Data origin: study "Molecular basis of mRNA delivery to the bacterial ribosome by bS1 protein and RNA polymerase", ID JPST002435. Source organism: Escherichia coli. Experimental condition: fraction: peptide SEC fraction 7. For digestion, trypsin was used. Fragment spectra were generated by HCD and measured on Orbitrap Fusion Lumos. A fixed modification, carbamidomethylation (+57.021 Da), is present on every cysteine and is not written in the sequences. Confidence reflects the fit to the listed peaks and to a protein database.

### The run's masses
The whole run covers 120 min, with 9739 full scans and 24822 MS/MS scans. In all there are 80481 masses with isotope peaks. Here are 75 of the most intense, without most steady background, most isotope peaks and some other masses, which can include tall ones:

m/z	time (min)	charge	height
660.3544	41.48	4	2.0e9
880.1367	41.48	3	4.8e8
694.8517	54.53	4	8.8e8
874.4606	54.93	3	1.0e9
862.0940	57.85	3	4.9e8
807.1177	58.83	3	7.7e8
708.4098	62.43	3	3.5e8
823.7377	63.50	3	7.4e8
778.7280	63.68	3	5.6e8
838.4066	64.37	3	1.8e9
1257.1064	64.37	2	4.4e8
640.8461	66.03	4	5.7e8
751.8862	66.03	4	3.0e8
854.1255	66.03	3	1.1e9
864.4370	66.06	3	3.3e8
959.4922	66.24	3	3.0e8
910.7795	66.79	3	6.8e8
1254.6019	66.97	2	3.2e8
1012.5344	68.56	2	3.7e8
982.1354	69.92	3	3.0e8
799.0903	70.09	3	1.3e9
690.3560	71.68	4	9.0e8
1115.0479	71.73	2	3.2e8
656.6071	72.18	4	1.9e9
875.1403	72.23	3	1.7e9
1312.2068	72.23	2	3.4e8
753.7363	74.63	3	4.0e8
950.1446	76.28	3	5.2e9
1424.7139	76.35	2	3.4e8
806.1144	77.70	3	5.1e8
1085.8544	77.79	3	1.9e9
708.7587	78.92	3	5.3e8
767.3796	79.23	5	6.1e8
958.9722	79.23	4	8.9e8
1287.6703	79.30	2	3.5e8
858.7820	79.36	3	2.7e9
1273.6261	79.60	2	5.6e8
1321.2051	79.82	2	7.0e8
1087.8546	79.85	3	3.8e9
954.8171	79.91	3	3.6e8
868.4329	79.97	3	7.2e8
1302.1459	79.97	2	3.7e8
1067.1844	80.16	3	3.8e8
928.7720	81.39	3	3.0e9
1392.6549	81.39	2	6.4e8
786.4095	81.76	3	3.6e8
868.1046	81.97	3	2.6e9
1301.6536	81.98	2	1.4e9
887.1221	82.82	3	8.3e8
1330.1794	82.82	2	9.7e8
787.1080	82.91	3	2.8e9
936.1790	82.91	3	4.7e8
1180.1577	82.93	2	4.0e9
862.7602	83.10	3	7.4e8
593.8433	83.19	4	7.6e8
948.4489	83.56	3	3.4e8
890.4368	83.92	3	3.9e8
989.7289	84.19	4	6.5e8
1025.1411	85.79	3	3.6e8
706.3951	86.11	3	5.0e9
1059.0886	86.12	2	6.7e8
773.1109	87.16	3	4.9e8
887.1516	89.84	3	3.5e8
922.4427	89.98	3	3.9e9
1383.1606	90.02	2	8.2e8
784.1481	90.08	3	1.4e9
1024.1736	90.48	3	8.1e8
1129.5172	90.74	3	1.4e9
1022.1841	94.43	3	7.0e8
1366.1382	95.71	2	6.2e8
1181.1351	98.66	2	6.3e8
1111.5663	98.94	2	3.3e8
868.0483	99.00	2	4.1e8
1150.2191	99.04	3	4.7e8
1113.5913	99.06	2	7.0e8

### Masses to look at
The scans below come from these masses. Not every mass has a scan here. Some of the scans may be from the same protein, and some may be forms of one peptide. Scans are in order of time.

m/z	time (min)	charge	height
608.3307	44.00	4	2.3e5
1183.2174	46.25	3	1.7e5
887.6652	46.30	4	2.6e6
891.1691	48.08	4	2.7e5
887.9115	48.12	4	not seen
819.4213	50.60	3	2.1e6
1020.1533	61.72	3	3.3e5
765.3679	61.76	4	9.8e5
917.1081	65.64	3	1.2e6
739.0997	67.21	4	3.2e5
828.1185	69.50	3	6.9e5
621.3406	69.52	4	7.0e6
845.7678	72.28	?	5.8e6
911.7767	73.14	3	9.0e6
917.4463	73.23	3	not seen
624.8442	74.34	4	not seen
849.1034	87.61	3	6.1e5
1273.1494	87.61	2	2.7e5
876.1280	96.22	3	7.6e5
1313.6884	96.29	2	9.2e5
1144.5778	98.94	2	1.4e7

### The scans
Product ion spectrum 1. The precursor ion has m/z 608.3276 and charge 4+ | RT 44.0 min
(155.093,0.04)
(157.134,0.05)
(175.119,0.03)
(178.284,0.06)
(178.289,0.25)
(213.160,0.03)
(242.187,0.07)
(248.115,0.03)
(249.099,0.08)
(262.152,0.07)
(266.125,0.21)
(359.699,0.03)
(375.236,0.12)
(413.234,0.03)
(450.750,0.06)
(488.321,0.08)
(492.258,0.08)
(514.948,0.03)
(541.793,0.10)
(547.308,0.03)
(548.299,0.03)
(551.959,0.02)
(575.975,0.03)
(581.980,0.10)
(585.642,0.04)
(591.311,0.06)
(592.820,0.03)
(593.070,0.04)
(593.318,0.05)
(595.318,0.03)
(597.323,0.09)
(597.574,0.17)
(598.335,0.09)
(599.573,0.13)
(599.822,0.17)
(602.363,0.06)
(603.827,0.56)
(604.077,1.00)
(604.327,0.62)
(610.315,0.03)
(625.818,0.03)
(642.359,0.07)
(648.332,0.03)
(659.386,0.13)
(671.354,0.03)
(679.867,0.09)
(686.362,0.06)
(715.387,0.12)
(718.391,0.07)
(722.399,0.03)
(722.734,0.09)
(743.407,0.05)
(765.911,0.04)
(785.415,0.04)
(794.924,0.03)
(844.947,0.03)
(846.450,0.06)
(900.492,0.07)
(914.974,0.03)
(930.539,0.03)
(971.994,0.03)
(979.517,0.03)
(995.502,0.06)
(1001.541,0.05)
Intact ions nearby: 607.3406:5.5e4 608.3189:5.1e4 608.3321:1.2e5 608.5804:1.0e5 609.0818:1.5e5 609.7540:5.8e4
Fragment ions: precursor-NH3^4 at 604.077, precursor-NH3^4 isotope at 604.327, precursor-H2O^4 at 603.827, b2 at 266.125, y6 at 659.386, b12^2 at 715.387, y3 at 375.236, b9^2 at 541.793, b11^2 at 679.867, b10^2 at 598.335, y4 at 488.321, b2-NH3 at 249.099, b8^2 at 492.258, b6 at 718.391, y6-NH3 at 642.359, y2 at 262.152, y9 at 900.492, y5 at 602.363, b7 at 846.450, b16^3 at 591.311, y9^2 at 450.750, y10 at 1001.541, b14-H2O^2 at 785.415, b13^2 at 765.911, b18^3 at 648.332, b18^2 at 971.994, y8-H2O^2 at 413.234, b2-H2O at 248.115, y20^3 at 722.399, b11-NH3^2 at 671.354, b15^2 at 844.947, y1 at 175.119, b17^3 at 610.315, VL internal at 213.160, b6^2 at 359.699, b17^2 at 914.974
Shortlist:
1) HQPLLEQHVLYATGTT[Dehydrated]GNLISR (confidence 40%)
2) HQPLLEQHVLYATGT[Dehydrated]TGNLISR (confidence 40%)
3) another sequence or form (confidence 20%)
Protein: Methylglyoxal synthase (mgsA, P0A732), if the peptide is right

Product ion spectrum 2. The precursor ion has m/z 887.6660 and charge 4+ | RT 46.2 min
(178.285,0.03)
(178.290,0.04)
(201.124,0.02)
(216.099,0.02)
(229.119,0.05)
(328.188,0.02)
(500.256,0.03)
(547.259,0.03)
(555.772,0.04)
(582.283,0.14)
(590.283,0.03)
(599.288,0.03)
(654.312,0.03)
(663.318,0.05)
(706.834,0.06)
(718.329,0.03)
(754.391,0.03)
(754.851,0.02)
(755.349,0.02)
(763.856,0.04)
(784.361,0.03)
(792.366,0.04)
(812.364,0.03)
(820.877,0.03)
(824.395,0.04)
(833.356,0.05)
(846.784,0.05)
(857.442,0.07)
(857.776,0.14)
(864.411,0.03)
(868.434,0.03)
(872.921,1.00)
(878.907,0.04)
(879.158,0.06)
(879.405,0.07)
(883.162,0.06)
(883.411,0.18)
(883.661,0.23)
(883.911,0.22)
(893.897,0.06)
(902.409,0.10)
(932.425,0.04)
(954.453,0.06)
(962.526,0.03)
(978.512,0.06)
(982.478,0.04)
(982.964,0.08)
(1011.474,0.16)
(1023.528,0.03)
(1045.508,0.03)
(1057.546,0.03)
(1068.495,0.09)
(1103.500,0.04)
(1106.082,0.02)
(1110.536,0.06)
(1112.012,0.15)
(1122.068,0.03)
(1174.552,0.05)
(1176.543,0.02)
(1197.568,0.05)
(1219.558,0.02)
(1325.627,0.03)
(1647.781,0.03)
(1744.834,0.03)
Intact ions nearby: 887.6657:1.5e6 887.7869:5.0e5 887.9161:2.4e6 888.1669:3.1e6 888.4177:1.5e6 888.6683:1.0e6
Fragment ions: y14^2 at 872.921, precursor-NH3^4 isotope at 883.661, precursor-NH3^4 2nd isotope at 883.911, precursor-NH3^4 at 883.411, y17^2 at 1011.474, y19^2 at 1112.012, y14^3 at 582.283, b16^2 at 902.409, y18^2 at 1068.495, y16^2 at 982.964, b9 at 1110.536, y15^2 at 954.453, b12^2 at 706.834, precursor-H2O^4 at 883.162, b16-NH3^2 at 893.897, y6 at 833.356, VE internal at 229.119, b11^2 at 663.318, y9 at 1174.552, b10 at 1197.568, y13^2 at 824.395, b9^2 at 555.772, b14^2 at 792.366, y7 at 932.425, b8 at 982.478, b13^2 at 763.856, y19-NH3^2 at 1103.500, b11-H2O^2 at 654.312, b7 at 868.434, b6 at 754.391, y5 at 718.329, y14 at 1744.834, b10-H2O^2 at 590.283, b15^2 at 820.877, b15-NH3^2 at 812.364, y8 at 1045.508, b11 at 1325.627, y13 at 1647.781, b9-NH3^2 at 547.259, b10^2 at 599.288, y20^3 at 784.361, y14-NH3^2 at 864.411, b13-NH3^2 at 755.349, y21^2 at 1219.558, QS internal at 216.099, b13-H2O^2 at 754.851, VE-CO internal at 201.124, LVD internal at 328.188
Shortlist:
1) LFNHLENNQSQSNGGYPPYNVELVDENHYR (confidence 99%)
Protein: Small heat shock protein IbpA (ibpA, P0C055)

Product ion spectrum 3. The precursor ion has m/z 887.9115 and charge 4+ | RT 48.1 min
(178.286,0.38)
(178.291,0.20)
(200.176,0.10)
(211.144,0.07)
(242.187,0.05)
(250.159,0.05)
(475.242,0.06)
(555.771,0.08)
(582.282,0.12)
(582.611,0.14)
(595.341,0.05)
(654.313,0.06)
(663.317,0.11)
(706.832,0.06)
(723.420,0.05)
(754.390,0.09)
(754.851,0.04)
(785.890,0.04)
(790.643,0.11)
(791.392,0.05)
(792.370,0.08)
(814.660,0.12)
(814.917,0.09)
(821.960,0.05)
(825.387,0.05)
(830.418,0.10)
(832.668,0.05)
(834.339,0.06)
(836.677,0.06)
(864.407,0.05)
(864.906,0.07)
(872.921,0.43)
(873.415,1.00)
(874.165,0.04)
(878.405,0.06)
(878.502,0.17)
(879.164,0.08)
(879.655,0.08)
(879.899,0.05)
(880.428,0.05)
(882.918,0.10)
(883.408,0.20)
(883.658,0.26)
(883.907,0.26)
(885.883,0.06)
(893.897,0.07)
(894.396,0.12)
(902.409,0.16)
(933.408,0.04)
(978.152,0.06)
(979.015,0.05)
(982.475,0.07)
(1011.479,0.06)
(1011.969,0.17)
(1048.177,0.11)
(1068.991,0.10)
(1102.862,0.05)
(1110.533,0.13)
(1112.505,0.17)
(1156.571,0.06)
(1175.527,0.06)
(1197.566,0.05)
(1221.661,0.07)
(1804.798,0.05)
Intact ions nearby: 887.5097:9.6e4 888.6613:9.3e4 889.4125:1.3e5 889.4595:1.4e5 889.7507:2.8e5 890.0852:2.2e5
Against scan 2, the neutral mass is about 0.98 Da heavier. The peaks in common include that scan's b8, b9, b9^2, b10, b11^2, b12^2, b14^2 and b16^2. Moved by the same mass, divided by the ion's charge: scan 2's y6 to 834.339, y7 to 933.408, y9 to 1175.527, y14^2 to 873.415, y14^3 to 582.611.
Fragment ions: y14^2 at 873.415, precursor-NH3^4 isotope at 883.907, precursor-NH3^4 at 883.658, precursor-H2O^4 at 883.408, y19^2 at 1112.505, y17^2 at 1011.969, b16^2 at 902.409, y14^3 at 582.611, b9 at 1110.533, y23^3 at 894.396, b11^2 at 663.317, y18^2 at 1068.991, b6 at 754.390, b14^2 at 792.370, b9^2 at 555.771, y14-NH3^2 at 864.906, b16-NH3^2 at 893.897, b8 at 982.475, b11-H2O^2 at 654.313, b12^2 at 706.832, y3 at 475.242, y6 at 834.339, y9 at 1175.527, b10 at 1197.566, y14-H2O^2 at 864.407, y7 at 933.408, b13-H2O^2 at 754.851
Shortlist:
1) LFNHLENNQSQSNGGYPPYNVELVDEN[Deamidated]HYR (confidence 85%)
2) another sequence or form (confidence 15%)
Protein: Small heat shock protein IbpA (ibpA, P0C055)

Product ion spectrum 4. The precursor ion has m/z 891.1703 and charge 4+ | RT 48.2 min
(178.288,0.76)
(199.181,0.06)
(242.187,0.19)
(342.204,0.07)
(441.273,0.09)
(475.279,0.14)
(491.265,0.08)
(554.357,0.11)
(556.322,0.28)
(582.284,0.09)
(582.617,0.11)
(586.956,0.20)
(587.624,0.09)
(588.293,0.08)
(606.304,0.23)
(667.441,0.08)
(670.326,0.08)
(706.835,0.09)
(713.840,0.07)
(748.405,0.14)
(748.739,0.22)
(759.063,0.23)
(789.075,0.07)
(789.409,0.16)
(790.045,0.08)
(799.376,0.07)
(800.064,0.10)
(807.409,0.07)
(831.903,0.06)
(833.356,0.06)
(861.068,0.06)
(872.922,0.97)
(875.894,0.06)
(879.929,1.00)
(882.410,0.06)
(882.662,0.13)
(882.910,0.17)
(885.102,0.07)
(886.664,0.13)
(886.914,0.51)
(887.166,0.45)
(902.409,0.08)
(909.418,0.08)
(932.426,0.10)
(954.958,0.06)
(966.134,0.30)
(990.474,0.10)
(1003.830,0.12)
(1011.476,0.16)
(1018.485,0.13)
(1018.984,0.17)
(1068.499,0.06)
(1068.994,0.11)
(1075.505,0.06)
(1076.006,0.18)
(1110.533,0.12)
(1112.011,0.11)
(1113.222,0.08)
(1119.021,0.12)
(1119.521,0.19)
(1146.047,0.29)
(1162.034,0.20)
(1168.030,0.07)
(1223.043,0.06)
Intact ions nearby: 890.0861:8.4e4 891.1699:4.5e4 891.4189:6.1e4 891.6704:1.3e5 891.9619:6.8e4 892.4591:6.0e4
Fragment ions: none made
Shortlist: none found

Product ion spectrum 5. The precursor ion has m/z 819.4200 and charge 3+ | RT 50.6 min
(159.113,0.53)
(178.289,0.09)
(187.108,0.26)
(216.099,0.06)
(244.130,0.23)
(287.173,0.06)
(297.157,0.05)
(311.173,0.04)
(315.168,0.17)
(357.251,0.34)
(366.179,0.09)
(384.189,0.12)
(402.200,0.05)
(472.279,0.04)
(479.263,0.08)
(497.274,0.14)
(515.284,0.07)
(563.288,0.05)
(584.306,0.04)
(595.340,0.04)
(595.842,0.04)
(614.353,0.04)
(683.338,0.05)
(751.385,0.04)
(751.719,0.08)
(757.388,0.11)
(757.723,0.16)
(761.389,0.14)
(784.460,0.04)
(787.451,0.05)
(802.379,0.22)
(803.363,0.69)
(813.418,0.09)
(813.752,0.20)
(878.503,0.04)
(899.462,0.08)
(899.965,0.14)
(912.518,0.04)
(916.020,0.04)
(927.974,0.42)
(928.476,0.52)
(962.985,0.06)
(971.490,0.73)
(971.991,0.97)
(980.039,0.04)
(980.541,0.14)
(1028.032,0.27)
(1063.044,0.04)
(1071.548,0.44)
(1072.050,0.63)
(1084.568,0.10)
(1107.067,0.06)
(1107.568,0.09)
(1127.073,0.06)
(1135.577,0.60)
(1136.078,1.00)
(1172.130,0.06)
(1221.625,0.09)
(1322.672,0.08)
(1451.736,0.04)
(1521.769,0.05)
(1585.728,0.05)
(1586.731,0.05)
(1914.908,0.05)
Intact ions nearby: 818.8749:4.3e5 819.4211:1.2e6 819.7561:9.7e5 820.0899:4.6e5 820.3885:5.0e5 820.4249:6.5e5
Fragment ions: y23^2 isotope at 1136.078, y19^2 isotope at 971.991, y19^2 at 971.490, y21^2 isotope at 1072.050, y23^2 at 1135.577, a2 at 159.113, y18^2 isotope at 928.476, y21^2 at 1071.548, y18^2 at 927.974, y3 at 357.251, y20^2 at 1028.032, b2 at 187.108, b3 at 244.130, precursor-NH3^3 at 813.752, b4 at 315.168, y23^3 isotope at 757.723, b6-H2O at 497.274, y15^2 at 761.389, y17^2 isotope at 899.965, b5-H2O at 384.189, y23^3 at 757.388, y11 at 1084.568, precursor-H2O^3 at 813.418, y12 at 1221.625, y22^2 isotope at 1107.568, y17^2 at 899.462, y13 at 1322.672, b6 at 515.284, a4 at 287.173, y23-NH3^2 at 1127.073, y22^2 at 1107.067, y19-NH3^2 at 962.985, GAS internal at 216.099, b5 at 402.200, y15 at 1521.769, b4-H2O at 297.157, y8 at 784.460, y9 at 912.518, y4 at 472.279, y6 at 614.353, y21-NH3^2 at 1063.044, b7-H2O at 584.306
Shortlist:
1) SVGASLSGYIAQTHGDQGLAADPIK (confidence 99%)
Protein: Glutamate synthase [NADPH] large chain (gltB, P09831)

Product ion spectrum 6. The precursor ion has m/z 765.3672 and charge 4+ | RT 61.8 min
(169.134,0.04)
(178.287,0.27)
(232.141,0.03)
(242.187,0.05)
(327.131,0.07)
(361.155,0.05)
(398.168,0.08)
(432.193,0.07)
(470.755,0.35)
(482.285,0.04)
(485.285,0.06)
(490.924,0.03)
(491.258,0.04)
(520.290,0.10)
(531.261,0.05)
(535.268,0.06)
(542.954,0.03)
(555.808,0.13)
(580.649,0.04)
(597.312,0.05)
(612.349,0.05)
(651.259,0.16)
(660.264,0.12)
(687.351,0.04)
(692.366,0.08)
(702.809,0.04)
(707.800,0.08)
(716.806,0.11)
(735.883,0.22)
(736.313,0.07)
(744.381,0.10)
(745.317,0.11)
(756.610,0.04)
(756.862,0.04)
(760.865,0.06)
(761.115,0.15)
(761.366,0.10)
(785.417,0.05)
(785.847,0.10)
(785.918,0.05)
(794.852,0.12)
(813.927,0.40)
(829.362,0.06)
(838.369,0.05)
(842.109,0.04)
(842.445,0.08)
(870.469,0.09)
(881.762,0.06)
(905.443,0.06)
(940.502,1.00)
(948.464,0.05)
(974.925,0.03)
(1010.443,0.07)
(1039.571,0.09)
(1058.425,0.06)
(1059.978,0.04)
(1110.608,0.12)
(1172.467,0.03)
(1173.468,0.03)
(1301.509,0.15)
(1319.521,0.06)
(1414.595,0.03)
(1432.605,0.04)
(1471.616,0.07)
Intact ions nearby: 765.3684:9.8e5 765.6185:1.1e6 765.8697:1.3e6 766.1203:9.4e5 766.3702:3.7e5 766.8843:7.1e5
Fragment ions: y8 at 940.502, y15^2 at 813.927, y8^2 at 470.755, y13^2 at 735.883, b12-H2O^2 at 651.259, precursor-NH3^4 at 761.115, b12-H2O at 1301.509, y10^2 at 555.808, b12^2 at 660.264, y10 at 1110.608, b15^2 at 794.852, b13^2 at 716.806, b14^2 at 745.317, precursor-NH3^4 isotope at 761.366, y9^2 at 520.290, y6 at 744.381, b15-H2O^2 at 785.847, y9 at 1039.571, y16^2 at 870.469, b5-H2O at 398.168, b13-H2O^2 at 707.800, y12^2 at 692.366, SCIA internal at 432.193, b19^2 at 1010.443, b4-H2O at 327.131, b14-H2O at 1471.616, b14-H2O^2 at 736.313, b10-H2O at 1058.425, y24^3 at 905.443, b16-H2O^2 at 829.362, precursor-H2O^4 at 760.865, y23^3 at 881.762, b12 at 1319.521, y14^2 isotope at 785.918, b16^2 at 838.369, y11^2 at 612.349, y14^2 at 785.417, y5 at 597.312, SCI internal at 361.155, y16^3 at 580.649, y13^3 isotope at 491.258, y4 at 482.285, b20^2 at 1059.978, b13 at 1432.605, b13-H2O at 1414.595, y15^3 at 542.954, y13^3 at 490.924, b11-H2O isotope at 1173.468, b18^2 at 974.925, b11-H2O at 1172.467, y2 at 232.141
Shortlist:
1) ESGAAMDREENELGVSCIAVPVFDIHGR (confidence 99%)
Protein: DNA-binding transcriptional repressor YiaJ (yiaJ, P37671)

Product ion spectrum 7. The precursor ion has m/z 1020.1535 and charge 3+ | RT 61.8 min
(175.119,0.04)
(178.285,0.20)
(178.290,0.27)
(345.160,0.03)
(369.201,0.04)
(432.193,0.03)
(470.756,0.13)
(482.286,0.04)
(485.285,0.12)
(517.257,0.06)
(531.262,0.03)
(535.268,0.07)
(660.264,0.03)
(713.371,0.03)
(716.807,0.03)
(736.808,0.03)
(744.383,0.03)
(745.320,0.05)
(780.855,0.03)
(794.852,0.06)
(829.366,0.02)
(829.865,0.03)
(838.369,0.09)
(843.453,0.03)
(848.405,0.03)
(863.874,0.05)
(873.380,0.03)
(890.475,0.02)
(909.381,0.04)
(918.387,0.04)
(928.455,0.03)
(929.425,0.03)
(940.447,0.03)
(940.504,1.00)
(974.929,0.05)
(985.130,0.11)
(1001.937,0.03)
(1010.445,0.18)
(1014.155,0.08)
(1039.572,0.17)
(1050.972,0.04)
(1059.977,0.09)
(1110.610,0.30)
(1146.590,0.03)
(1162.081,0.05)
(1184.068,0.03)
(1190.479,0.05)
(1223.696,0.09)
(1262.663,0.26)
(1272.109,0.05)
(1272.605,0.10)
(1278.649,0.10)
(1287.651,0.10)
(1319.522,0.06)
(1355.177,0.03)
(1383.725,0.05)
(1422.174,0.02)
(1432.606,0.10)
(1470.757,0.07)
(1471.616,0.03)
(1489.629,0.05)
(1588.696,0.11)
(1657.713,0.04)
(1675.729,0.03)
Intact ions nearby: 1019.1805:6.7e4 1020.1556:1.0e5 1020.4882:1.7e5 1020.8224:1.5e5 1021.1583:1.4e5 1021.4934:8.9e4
The same neutral mass as scan 6, at another charge and at about the same time. Shared peaks include scan 6's b19^2, b20^2, y4, y6, y8, y8^2, y9 and y10.
Fragment ions: y8 at 940.504, y10 at 1110.610, b19^2 at 1010.445, y9 at 1039.572, y8^2 at 470.756, b15 at 1588.696, b13 at 1432.606, b20^2 at 1059.977, b16^2 at 838.369, y11 at 1223.696, precursor-H2O^3 at 1014.155, y13 at 1470.757, b15^2 at 794.852, b12 at 1319.522, b14 at 1489.629, y12 at 1383.725, b14^2 at 745.320, b18^2 at 974.929, b11 at 1190.479, b17-H2O^2 at 909.381, y3 at 369.201, y1 at 175.119, y4 at 482.286, b17^2 at 918.387, b20-H2O^2 at 1050.972, b16-H2O at 1657.713, y7 at 843.453, b13^2 at 716.807, b12^2 at 660.264, SCIA internal at 432.193, b19-NH3^2 at 1001.937, b16-H2O^2 isotope at 829.865, y6 at 744.383, b14-H2O at 1471.616, b14-NH3^2 at 736.808, b16 at 1675.729, CIA internal at 345.160, b16-H2O^2 at 829.366
Shortlist:
1) ESGAAMDREENELGVSCIAVPVFDIHGR (confidence 99%)
Protein: DNA-binding transcriptional repressor YiaJ (yiaJ, P37671)

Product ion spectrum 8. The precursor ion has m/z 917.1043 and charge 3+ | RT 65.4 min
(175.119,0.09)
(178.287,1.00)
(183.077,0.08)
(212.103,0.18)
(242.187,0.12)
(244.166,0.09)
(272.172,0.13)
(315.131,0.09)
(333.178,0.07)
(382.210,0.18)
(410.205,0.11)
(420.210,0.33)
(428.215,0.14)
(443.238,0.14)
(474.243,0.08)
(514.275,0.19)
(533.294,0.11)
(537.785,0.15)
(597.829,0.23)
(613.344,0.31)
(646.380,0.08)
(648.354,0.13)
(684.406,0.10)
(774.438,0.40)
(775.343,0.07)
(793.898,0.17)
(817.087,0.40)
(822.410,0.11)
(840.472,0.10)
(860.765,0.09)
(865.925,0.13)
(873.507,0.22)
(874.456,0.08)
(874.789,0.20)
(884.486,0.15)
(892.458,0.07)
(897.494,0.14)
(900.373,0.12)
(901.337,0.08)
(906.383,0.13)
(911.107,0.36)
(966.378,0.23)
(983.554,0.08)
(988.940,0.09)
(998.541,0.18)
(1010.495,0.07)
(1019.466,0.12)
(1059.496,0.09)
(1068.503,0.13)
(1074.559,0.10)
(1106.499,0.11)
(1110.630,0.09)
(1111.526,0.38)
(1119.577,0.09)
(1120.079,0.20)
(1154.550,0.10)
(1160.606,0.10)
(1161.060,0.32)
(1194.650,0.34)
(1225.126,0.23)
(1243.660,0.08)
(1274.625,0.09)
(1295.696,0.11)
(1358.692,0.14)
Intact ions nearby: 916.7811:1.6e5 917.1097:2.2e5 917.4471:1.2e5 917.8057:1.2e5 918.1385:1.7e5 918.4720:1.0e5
Fragment ions: y8 at 774.438, precursor-H2O^3 at 911.107, y4 at 420.210, y9 at 873.507, b3-H2O at 212.103, y16^2 at 793.898, y14 at 1358.692, y18^2 at 865.925, b9 at 906.383, b10 at 1019.466, y17^2 at 822.410, y5 at 533.294, b11 at 1106.499, y6 at 646.380, y10-H2O at 983.554, y3 at 333.178, b8 at 775.343
Shortlist:
1) ATGM[Oxidation]NVNAMLSGPMGGDQQVGALISEGK (confidence 85%)
2) another sequence or form (confidence 15%)
Protein: Methylglyoxal synthase (mgsA, P0A732)
Probably co-isolated: EAGGIVSDFTGGHNYMLTGNIVAGNPR, 3+, precursor 916.45. Ions: y1 at 175.119, y2 at 272.172, b4 at 315.131, b5 at 428.215, y4 at 443.238, y5 at 514.275, y6 at 613.344, y8 at 840.472, y9 at 897.494, y10 at 998.541

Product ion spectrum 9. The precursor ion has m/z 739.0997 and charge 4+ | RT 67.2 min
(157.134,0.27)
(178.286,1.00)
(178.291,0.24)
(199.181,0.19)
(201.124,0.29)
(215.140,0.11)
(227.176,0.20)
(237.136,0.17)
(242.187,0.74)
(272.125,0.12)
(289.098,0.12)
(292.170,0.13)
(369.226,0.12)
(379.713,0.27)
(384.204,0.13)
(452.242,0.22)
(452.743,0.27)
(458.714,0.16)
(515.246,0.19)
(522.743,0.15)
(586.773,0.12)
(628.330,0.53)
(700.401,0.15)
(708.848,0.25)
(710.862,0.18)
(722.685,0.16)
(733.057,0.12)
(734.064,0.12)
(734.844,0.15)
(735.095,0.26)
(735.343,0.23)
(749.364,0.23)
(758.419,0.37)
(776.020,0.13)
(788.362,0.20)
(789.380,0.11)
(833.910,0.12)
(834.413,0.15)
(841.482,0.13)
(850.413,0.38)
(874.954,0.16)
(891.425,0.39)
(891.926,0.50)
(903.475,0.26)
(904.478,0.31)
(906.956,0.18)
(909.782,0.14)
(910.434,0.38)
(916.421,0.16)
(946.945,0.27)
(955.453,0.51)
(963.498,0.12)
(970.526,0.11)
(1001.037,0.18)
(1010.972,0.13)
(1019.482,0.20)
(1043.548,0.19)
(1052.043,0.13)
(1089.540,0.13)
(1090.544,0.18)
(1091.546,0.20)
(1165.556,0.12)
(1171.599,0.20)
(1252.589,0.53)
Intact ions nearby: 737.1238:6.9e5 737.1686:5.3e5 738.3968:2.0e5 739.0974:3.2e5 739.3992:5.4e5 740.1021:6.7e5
Fragment ions: b5 at 628.330, y16^2 at 955.453, y15^2 isotope at 891.926, y15^2 at 891.425, y16-NH3^2 at 946.945, precursor-NH3^4 isotope at 735.095, precursor-NH3^4 2nd isotope at 735.343, y17^2 at 1019.482, b6 at 788.362, b4 at 515.246, b2 at 237.136, b7 at 916.421, b7^2 at 458.714, y14^2 isotope at 834.413, b8^2 at 522.743, precursor-NH3^4 at 734.844, y19^3 at 776.020, y17-NH3^2 at 1010.972, b3 at 384.204, b9^2 at 586.773, y14^2 at 833.910
Shortlist:
1) VHFMICQQQDDEIEAGIEHLHQLY (confidence 90%)
Protein: Altronate dehydratase (uxaA, P42604)

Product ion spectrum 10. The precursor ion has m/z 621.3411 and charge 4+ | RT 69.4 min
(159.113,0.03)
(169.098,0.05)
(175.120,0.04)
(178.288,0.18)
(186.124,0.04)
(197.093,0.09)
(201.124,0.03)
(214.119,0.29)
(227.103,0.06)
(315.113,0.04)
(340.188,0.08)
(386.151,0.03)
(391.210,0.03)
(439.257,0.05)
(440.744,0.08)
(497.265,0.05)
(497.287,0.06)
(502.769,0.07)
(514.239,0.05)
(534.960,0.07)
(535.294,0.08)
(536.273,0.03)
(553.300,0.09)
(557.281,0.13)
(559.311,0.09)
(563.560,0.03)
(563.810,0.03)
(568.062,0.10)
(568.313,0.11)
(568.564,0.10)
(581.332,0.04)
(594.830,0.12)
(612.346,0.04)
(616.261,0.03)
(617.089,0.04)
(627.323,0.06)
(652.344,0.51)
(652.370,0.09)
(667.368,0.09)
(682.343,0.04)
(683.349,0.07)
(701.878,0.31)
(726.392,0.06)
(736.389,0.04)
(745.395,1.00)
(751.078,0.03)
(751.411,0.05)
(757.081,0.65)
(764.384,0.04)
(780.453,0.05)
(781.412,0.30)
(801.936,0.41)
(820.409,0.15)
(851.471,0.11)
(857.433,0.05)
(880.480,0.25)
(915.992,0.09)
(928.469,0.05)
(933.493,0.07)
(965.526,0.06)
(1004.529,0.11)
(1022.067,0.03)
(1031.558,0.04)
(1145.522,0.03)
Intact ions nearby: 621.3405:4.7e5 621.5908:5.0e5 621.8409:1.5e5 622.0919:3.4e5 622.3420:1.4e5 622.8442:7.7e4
Fragment ions: y13^2 at 745.395, y20^3 at 757.081, y11^2 at 652.344, y14^2 at 801.936, y12^2 at 701.878, b7 at 781.412, b2 at 214.119, b8 at 880.480, y6 at 820.409, y10^2 at 594.830, y20^4 isotope at 568.313, y15^2 at 851.471, y8 at 1004.529, y20^4 2nd isotope at 568.564, y20^4 at 568.062, b6 at 652.370, PELVEV internal at 667.368, b5 at 553.300, y9^2 at 559.311, b2-NH3 at 197.093, y16^2 at 915.992, PEL internal at 340.188, b5-H2O at 535.294, y14^3 at 534.960, y5 at 683.349, y7 at 933.493, y8^2 at 502.769, PE internal at 227.103, y17^2 at 965.526, y13^3 at 497.265, PELV internal at 439.257, y1 at 175.120, a2 at 186.124, b7-NH3 at 764.384, precursor-NH3^4 at 617.089, y13-H2O^2 at 736.389, y18^2 at 1022.067, b5-NH3 at 536.273, LS internal at 201.124
Shortlist:
1) VNPELVEVLSVDALAIHEEHLR (confidence 99%)
Protein: Glutamate synthase [NADPH] large chain (gltB, P09831)

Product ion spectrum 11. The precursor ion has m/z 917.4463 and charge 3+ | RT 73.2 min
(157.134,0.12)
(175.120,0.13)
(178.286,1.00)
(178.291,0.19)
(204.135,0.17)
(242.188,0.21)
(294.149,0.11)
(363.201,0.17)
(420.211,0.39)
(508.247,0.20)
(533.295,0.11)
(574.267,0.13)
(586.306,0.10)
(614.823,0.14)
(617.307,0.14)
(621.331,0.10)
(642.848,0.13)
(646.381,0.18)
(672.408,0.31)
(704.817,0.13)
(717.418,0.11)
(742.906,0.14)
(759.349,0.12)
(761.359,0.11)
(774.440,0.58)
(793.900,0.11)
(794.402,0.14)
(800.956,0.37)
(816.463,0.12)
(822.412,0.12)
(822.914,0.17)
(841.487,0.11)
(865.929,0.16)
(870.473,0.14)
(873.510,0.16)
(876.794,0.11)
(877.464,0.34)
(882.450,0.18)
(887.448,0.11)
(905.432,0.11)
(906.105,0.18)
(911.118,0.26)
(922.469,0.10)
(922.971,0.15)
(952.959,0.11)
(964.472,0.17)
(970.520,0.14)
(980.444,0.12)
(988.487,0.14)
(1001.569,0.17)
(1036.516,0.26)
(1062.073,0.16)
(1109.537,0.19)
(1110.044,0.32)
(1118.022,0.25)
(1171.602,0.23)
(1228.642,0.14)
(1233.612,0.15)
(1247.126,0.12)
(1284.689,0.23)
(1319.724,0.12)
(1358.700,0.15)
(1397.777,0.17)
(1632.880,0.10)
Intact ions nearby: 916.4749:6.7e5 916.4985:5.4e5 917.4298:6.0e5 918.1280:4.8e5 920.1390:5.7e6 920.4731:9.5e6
Fragment ions: y8 at 774.440, y4 at 420.211, y6 at 646.381, y10 at 1001.569, y2 at 204.135, y17^2 isotope at 822.914, y9 at 873.510, y18^2 at 865.929, y19^2 isotope at 922.971, y14 at 1358.700, y16^2 isotope at 794.402, b6 at 574.267, y17^2 at 822.412, b8 at 759.349, y5 at 533.295, y16^2 at 793.900, y7 at 717.418, y19^2 at 922.469
Shortlist:
1) ATGMNVNAM[Oxidation]LSGPMGGDQQVGALISEGK with an M+1 precursor (confidence 90%)
Protein: Methylglyoxal synthase (mgsA, P0A732)

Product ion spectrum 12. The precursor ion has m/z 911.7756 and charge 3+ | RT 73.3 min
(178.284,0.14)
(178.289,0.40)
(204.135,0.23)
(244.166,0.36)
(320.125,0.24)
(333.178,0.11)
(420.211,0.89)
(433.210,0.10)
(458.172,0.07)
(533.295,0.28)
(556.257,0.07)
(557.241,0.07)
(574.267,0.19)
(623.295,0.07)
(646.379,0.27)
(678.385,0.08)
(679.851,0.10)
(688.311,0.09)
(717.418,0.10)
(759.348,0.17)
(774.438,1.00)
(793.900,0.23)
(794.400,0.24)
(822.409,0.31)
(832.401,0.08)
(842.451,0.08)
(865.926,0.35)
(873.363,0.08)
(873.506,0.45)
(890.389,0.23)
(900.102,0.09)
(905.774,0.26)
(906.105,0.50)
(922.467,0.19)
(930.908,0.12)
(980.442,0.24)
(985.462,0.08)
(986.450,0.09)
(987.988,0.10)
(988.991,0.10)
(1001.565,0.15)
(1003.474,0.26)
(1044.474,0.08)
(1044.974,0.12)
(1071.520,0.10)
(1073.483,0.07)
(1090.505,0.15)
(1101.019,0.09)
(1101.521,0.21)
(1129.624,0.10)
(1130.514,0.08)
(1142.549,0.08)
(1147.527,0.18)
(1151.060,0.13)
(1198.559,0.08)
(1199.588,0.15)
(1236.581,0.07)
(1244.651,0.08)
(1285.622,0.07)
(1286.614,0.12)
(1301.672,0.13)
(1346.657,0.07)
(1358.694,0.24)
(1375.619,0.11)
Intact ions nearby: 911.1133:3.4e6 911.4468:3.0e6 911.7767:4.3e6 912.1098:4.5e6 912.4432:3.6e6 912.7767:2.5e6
Against scan 8, the neutral mass is about 15.99 Da lighter. Shared peaks include scan 8's y5, y6, y8, y9, y14, y16^2, y17^2 and y18^2. Shifted by that mass: scan 8's b8 to 759.348, b9 to 890.389, b10 to 1003.474, b11 to 1090.505.
Fragment ions: y8 at 774.438, y4 at 420.211, precursor-NH3^3 at 906.105, y9 at 873.506, y18^2 at 865.926, y17^2 at 822.409, y5 at 533.295, y6 at 646.379, b10 at 1003.474, precursor-H2O^3 at 905.774, y16^2 isotope at 794.400, y14 at 1358.694, y2 at 204.135, b9 at 890.389, y16^2 at 793.900, b6 at 574.267, y19^2 at 922.467, b12 at 1147.527, b8 at 759.348, b11 at 1090.505, y10 at 1001.565, y13 at 1301.672, y3 at 333.178, b14 at 1375.619, y11 at 1129.624, y14^2 at 679.851, y7 at 717.418, y22-H2O^2 at 1071.520, y20^2 at 987.988, b7 at 688.311, b10-NH3 at 986.450, b9-NH3 at 873.363, b10-H2O at 985.462, y12 at 1244.651, b5-NH3 at 458.172, b6-NH3 at 557.241, b11-NH3 at 1073.483, b6-H2O at 556.257
Shortlist:
1) ATGMNVNAMLSGPMGGDQQVGALISEGK (confidence 99%)
Protein: Methylglyoxal synthase (mgsA, P0A732)

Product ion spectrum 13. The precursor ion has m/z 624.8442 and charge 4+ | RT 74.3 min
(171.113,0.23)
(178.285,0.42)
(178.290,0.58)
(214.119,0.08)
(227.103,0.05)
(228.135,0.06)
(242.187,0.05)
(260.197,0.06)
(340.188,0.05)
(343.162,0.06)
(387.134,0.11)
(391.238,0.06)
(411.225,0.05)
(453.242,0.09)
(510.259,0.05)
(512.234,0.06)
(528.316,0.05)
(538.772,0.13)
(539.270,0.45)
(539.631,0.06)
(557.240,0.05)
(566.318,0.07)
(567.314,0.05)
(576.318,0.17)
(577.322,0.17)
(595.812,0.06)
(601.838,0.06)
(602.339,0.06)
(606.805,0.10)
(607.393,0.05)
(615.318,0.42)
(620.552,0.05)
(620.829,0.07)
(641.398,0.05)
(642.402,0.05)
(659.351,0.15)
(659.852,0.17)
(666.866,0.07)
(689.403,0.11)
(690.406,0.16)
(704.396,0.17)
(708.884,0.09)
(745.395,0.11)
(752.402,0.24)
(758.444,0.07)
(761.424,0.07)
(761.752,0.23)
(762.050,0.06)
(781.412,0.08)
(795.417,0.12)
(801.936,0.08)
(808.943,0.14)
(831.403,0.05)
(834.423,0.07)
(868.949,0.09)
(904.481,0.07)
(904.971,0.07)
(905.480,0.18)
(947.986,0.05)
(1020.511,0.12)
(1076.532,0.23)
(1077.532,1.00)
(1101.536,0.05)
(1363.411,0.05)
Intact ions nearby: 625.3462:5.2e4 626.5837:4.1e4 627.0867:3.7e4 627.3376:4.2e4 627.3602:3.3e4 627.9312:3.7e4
Fragment ions: y13^2 at 752.402, y20^3 at 761.752, y11^2 isotope at 659.852, y11^2 at 659.351, y14^2 at 808.943, y12^2 at 708.884, b2 at 214.119, b7 at 781.412, y9^2 at 566.318, y6 at 834.423, y10^2 isotope at 602.339, y14^3 at 539.631, y10^2 at 601.838, y8^3 at 340.188
Shortlist:
1) VNPELVEVLSVDALAIHE[Methyl]EHLR (confidence 20%)
2) VNPELVEVLSVDALAIHEE[Methyl]HLR (confidence 20%)
3) another sequence or form (confidence 60%)
Protein: Glutamate synthase [NADPH] large chain (gltB, P09831), if the peptide is right

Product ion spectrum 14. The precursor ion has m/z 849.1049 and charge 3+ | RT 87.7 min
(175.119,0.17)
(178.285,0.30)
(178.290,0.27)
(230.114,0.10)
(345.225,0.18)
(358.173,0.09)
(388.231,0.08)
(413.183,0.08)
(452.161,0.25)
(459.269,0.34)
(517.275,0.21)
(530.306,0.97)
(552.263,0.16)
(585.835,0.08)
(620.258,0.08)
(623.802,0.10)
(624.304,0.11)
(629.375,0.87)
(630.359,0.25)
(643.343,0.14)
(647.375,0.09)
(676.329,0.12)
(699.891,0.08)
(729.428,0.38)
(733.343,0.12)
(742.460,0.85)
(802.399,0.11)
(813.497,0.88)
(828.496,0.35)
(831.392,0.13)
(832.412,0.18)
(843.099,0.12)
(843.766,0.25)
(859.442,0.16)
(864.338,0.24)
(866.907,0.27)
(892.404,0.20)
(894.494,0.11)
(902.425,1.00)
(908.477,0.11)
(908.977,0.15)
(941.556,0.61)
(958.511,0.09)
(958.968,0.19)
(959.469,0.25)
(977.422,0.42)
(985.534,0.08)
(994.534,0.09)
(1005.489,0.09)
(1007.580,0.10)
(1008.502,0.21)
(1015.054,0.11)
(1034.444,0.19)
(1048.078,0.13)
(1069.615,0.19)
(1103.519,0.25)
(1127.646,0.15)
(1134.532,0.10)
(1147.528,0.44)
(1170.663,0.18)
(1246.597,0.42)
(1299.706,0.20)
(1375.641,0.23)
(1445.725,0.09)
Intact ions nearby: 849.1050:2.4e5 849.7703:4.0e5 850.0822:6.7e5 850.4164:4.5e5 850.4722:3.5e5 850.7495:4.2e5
Fragment ions: y5 at 530.306, y8 at 813.497, y6 at 629.375, y7 at 742.460, y9 at 941.556, b10 at 1147.528, b8 at 977.422, b11 at 1246.597, y4 at 459.269, b4 at 452.161, b7 at 864.338, b12 at 1375.641, y12 at 1299.706, y10 at 1069.615, b9 at 1034.444, y3 at 345.225, y11 at 1170.663, y1 at 175.119, precursor-H2O^3 at 843.099, TQ internal at 230.114, TQQ internal at 358.173, PWE internal at 413.183, y13^2 at 699.891, y11^2 at 585.835
Shortlist:
1) YAGCPWELGLVETQQALVANGLR (confidence 99%)
Protein: Glutamate synthase [NADPH] large chain (gltB, P09831)

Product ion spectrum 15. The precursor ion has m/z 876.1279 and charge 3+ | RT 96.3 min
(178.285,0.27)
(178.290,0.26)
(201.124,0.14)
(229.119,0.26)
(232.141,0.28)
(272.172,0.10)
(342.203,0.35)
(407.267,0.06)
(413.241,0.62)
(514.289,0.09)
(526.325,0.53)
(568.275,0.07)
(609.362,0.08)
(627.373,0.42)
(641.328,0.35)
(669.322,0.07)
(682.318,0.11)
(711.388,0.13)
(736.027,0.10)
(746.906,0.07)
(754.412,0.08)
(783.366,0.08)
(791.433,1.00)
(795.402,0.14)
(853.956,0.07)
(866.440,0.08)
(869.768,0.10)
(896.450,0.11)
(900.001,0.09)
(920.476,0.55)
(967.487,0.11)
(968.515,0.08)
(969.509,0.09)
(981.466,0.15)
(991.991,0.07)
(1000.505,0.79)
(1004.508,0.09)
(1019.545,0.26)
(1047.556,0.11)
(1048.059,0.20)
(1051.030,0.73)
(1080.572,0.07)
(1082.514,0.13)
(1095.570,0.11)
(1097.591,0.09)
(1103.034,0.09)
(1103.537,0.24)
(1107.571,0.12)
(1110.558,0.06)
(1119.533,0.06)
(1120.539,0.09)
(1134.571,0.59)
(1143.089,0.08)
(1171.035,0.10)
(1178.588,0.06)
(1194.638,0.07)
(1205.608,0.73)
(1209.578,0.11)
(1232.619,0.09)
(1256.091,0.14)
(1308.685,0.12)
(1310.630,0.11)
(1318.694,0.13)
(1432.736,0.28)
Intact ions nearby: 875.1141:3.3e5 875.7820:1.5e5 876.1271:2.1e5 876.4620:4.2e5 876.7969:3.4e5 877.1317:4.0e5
Fragment ions: y7 at 791.433, y19^2 at 1000.505, y11 at 1205.608, y20^2 at 1051.030, b4 at 413.241, y10 at 1134.571, y8 at 920.476, b5 at 526.325, b6 at 627.373, b3 at 342.203, y13 at 1432.736, y9 at 1019.545, b2 at 229.119, a2 at 201.124, y12 at 1318.694, b13 at 1308.685, y21^2 at 1107.571, b11 at 1095.570, y22^2 at 1143.089, b6-H2O at 609.362, y19-NH3^2 at 991.991, PGENAV internal at 568.275, b12 at 1194.638, y3 at 407.267
Shortlist:
1) DLLAITPGENAVNIADVEPASELFK (confidence 99%)
Protein: Glutamate synthase [NADPH] large chain (gltB, P09831)

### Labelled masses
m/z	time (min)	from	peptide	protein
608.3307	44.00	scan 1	HQPLLEQHVLYATGTT[Dehydrated]GNLISR (only a guess)	mgsA, if the peptide is right
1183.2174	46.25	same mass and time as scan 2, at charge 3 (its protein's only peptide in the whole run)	LFNHLENNQSQSNGGYPPYNVELVDENHYR	ibpA (rests on one peptide)
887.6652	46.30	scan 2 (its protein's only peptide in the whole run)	LFNHLENNQSQSNGGYPPYNVELVDENHYR	ibpA (rests on one peptide)
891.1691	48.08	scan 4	unlabelled	-
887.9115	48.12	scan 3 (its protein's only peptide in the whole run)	LFNHLENNQSQSNGGYPPYNVELVDEN[Deamidated]HYR	ibpA (rests on one peptide)
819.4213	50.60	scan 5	SVGASLSGYIAQTHGDQGLAADPIK	gltB
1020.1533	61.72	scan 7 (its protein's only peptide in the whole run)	ESGAAMDREENELGVSCIAVPVFDIHGR	yiaJ (rests on one peptide)
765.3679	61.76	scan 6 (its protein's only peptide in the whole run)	ESGAAMDREENELGVSCIAVPVFDIHGR	yiaJ (rests on one peptide)
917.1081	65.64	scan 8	ATGM[Oxidation]NVNAMLSGPMGGDQQVGALISEGK	mgsA
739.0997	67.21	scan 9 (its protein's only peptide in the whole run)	VHFMICQQQDDEIEAGIEHLHQLY	uxaA (rests on one peptide)
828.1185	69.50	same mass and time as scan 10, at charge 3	VNPELVEVLSVDALAIHEEHLR	gltB
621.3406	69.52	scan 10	VNPELVEVLSVDALAIHEEHLR	gltB
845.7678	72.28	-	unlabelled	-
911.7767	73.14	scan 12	ATGMNVNAMLSGPMGGDQQVGALISEGK	mgsA
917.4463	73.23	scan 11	ATGMNVNAM[Oxidation]LSGPMGGDQQVGALISEGK with an M+1 precursor	mgsA
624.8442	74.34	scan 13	VNPELVEVLSVDALAIHE[Methyl]EHLR (only a guess)	gltB, if the peptide is right
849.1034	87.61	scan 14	YAGCPWELGLVETQQALVANGLR	gltB
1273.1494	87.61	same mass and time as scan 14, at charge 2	YAGCPWELGLVETQQALVANGLR	gltB
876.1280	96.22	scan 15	DLLAITPGENAVNIADVEPASELFK	gltB
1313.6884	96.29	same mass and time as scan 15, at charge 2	DLLAITPGENAVNIADVEPASELFK	gltB
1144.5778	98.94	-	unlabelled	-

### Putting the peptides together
- Scans 5, 10, 14 and 15: 4 peptides of Glutamate synthase [NADPH] large chain (gltB, P09831). These scans cover residues 832-856, 1040-1062, 1243-1267 and 1407-1428 of its 1486 residues. Scan 13 may belong here too.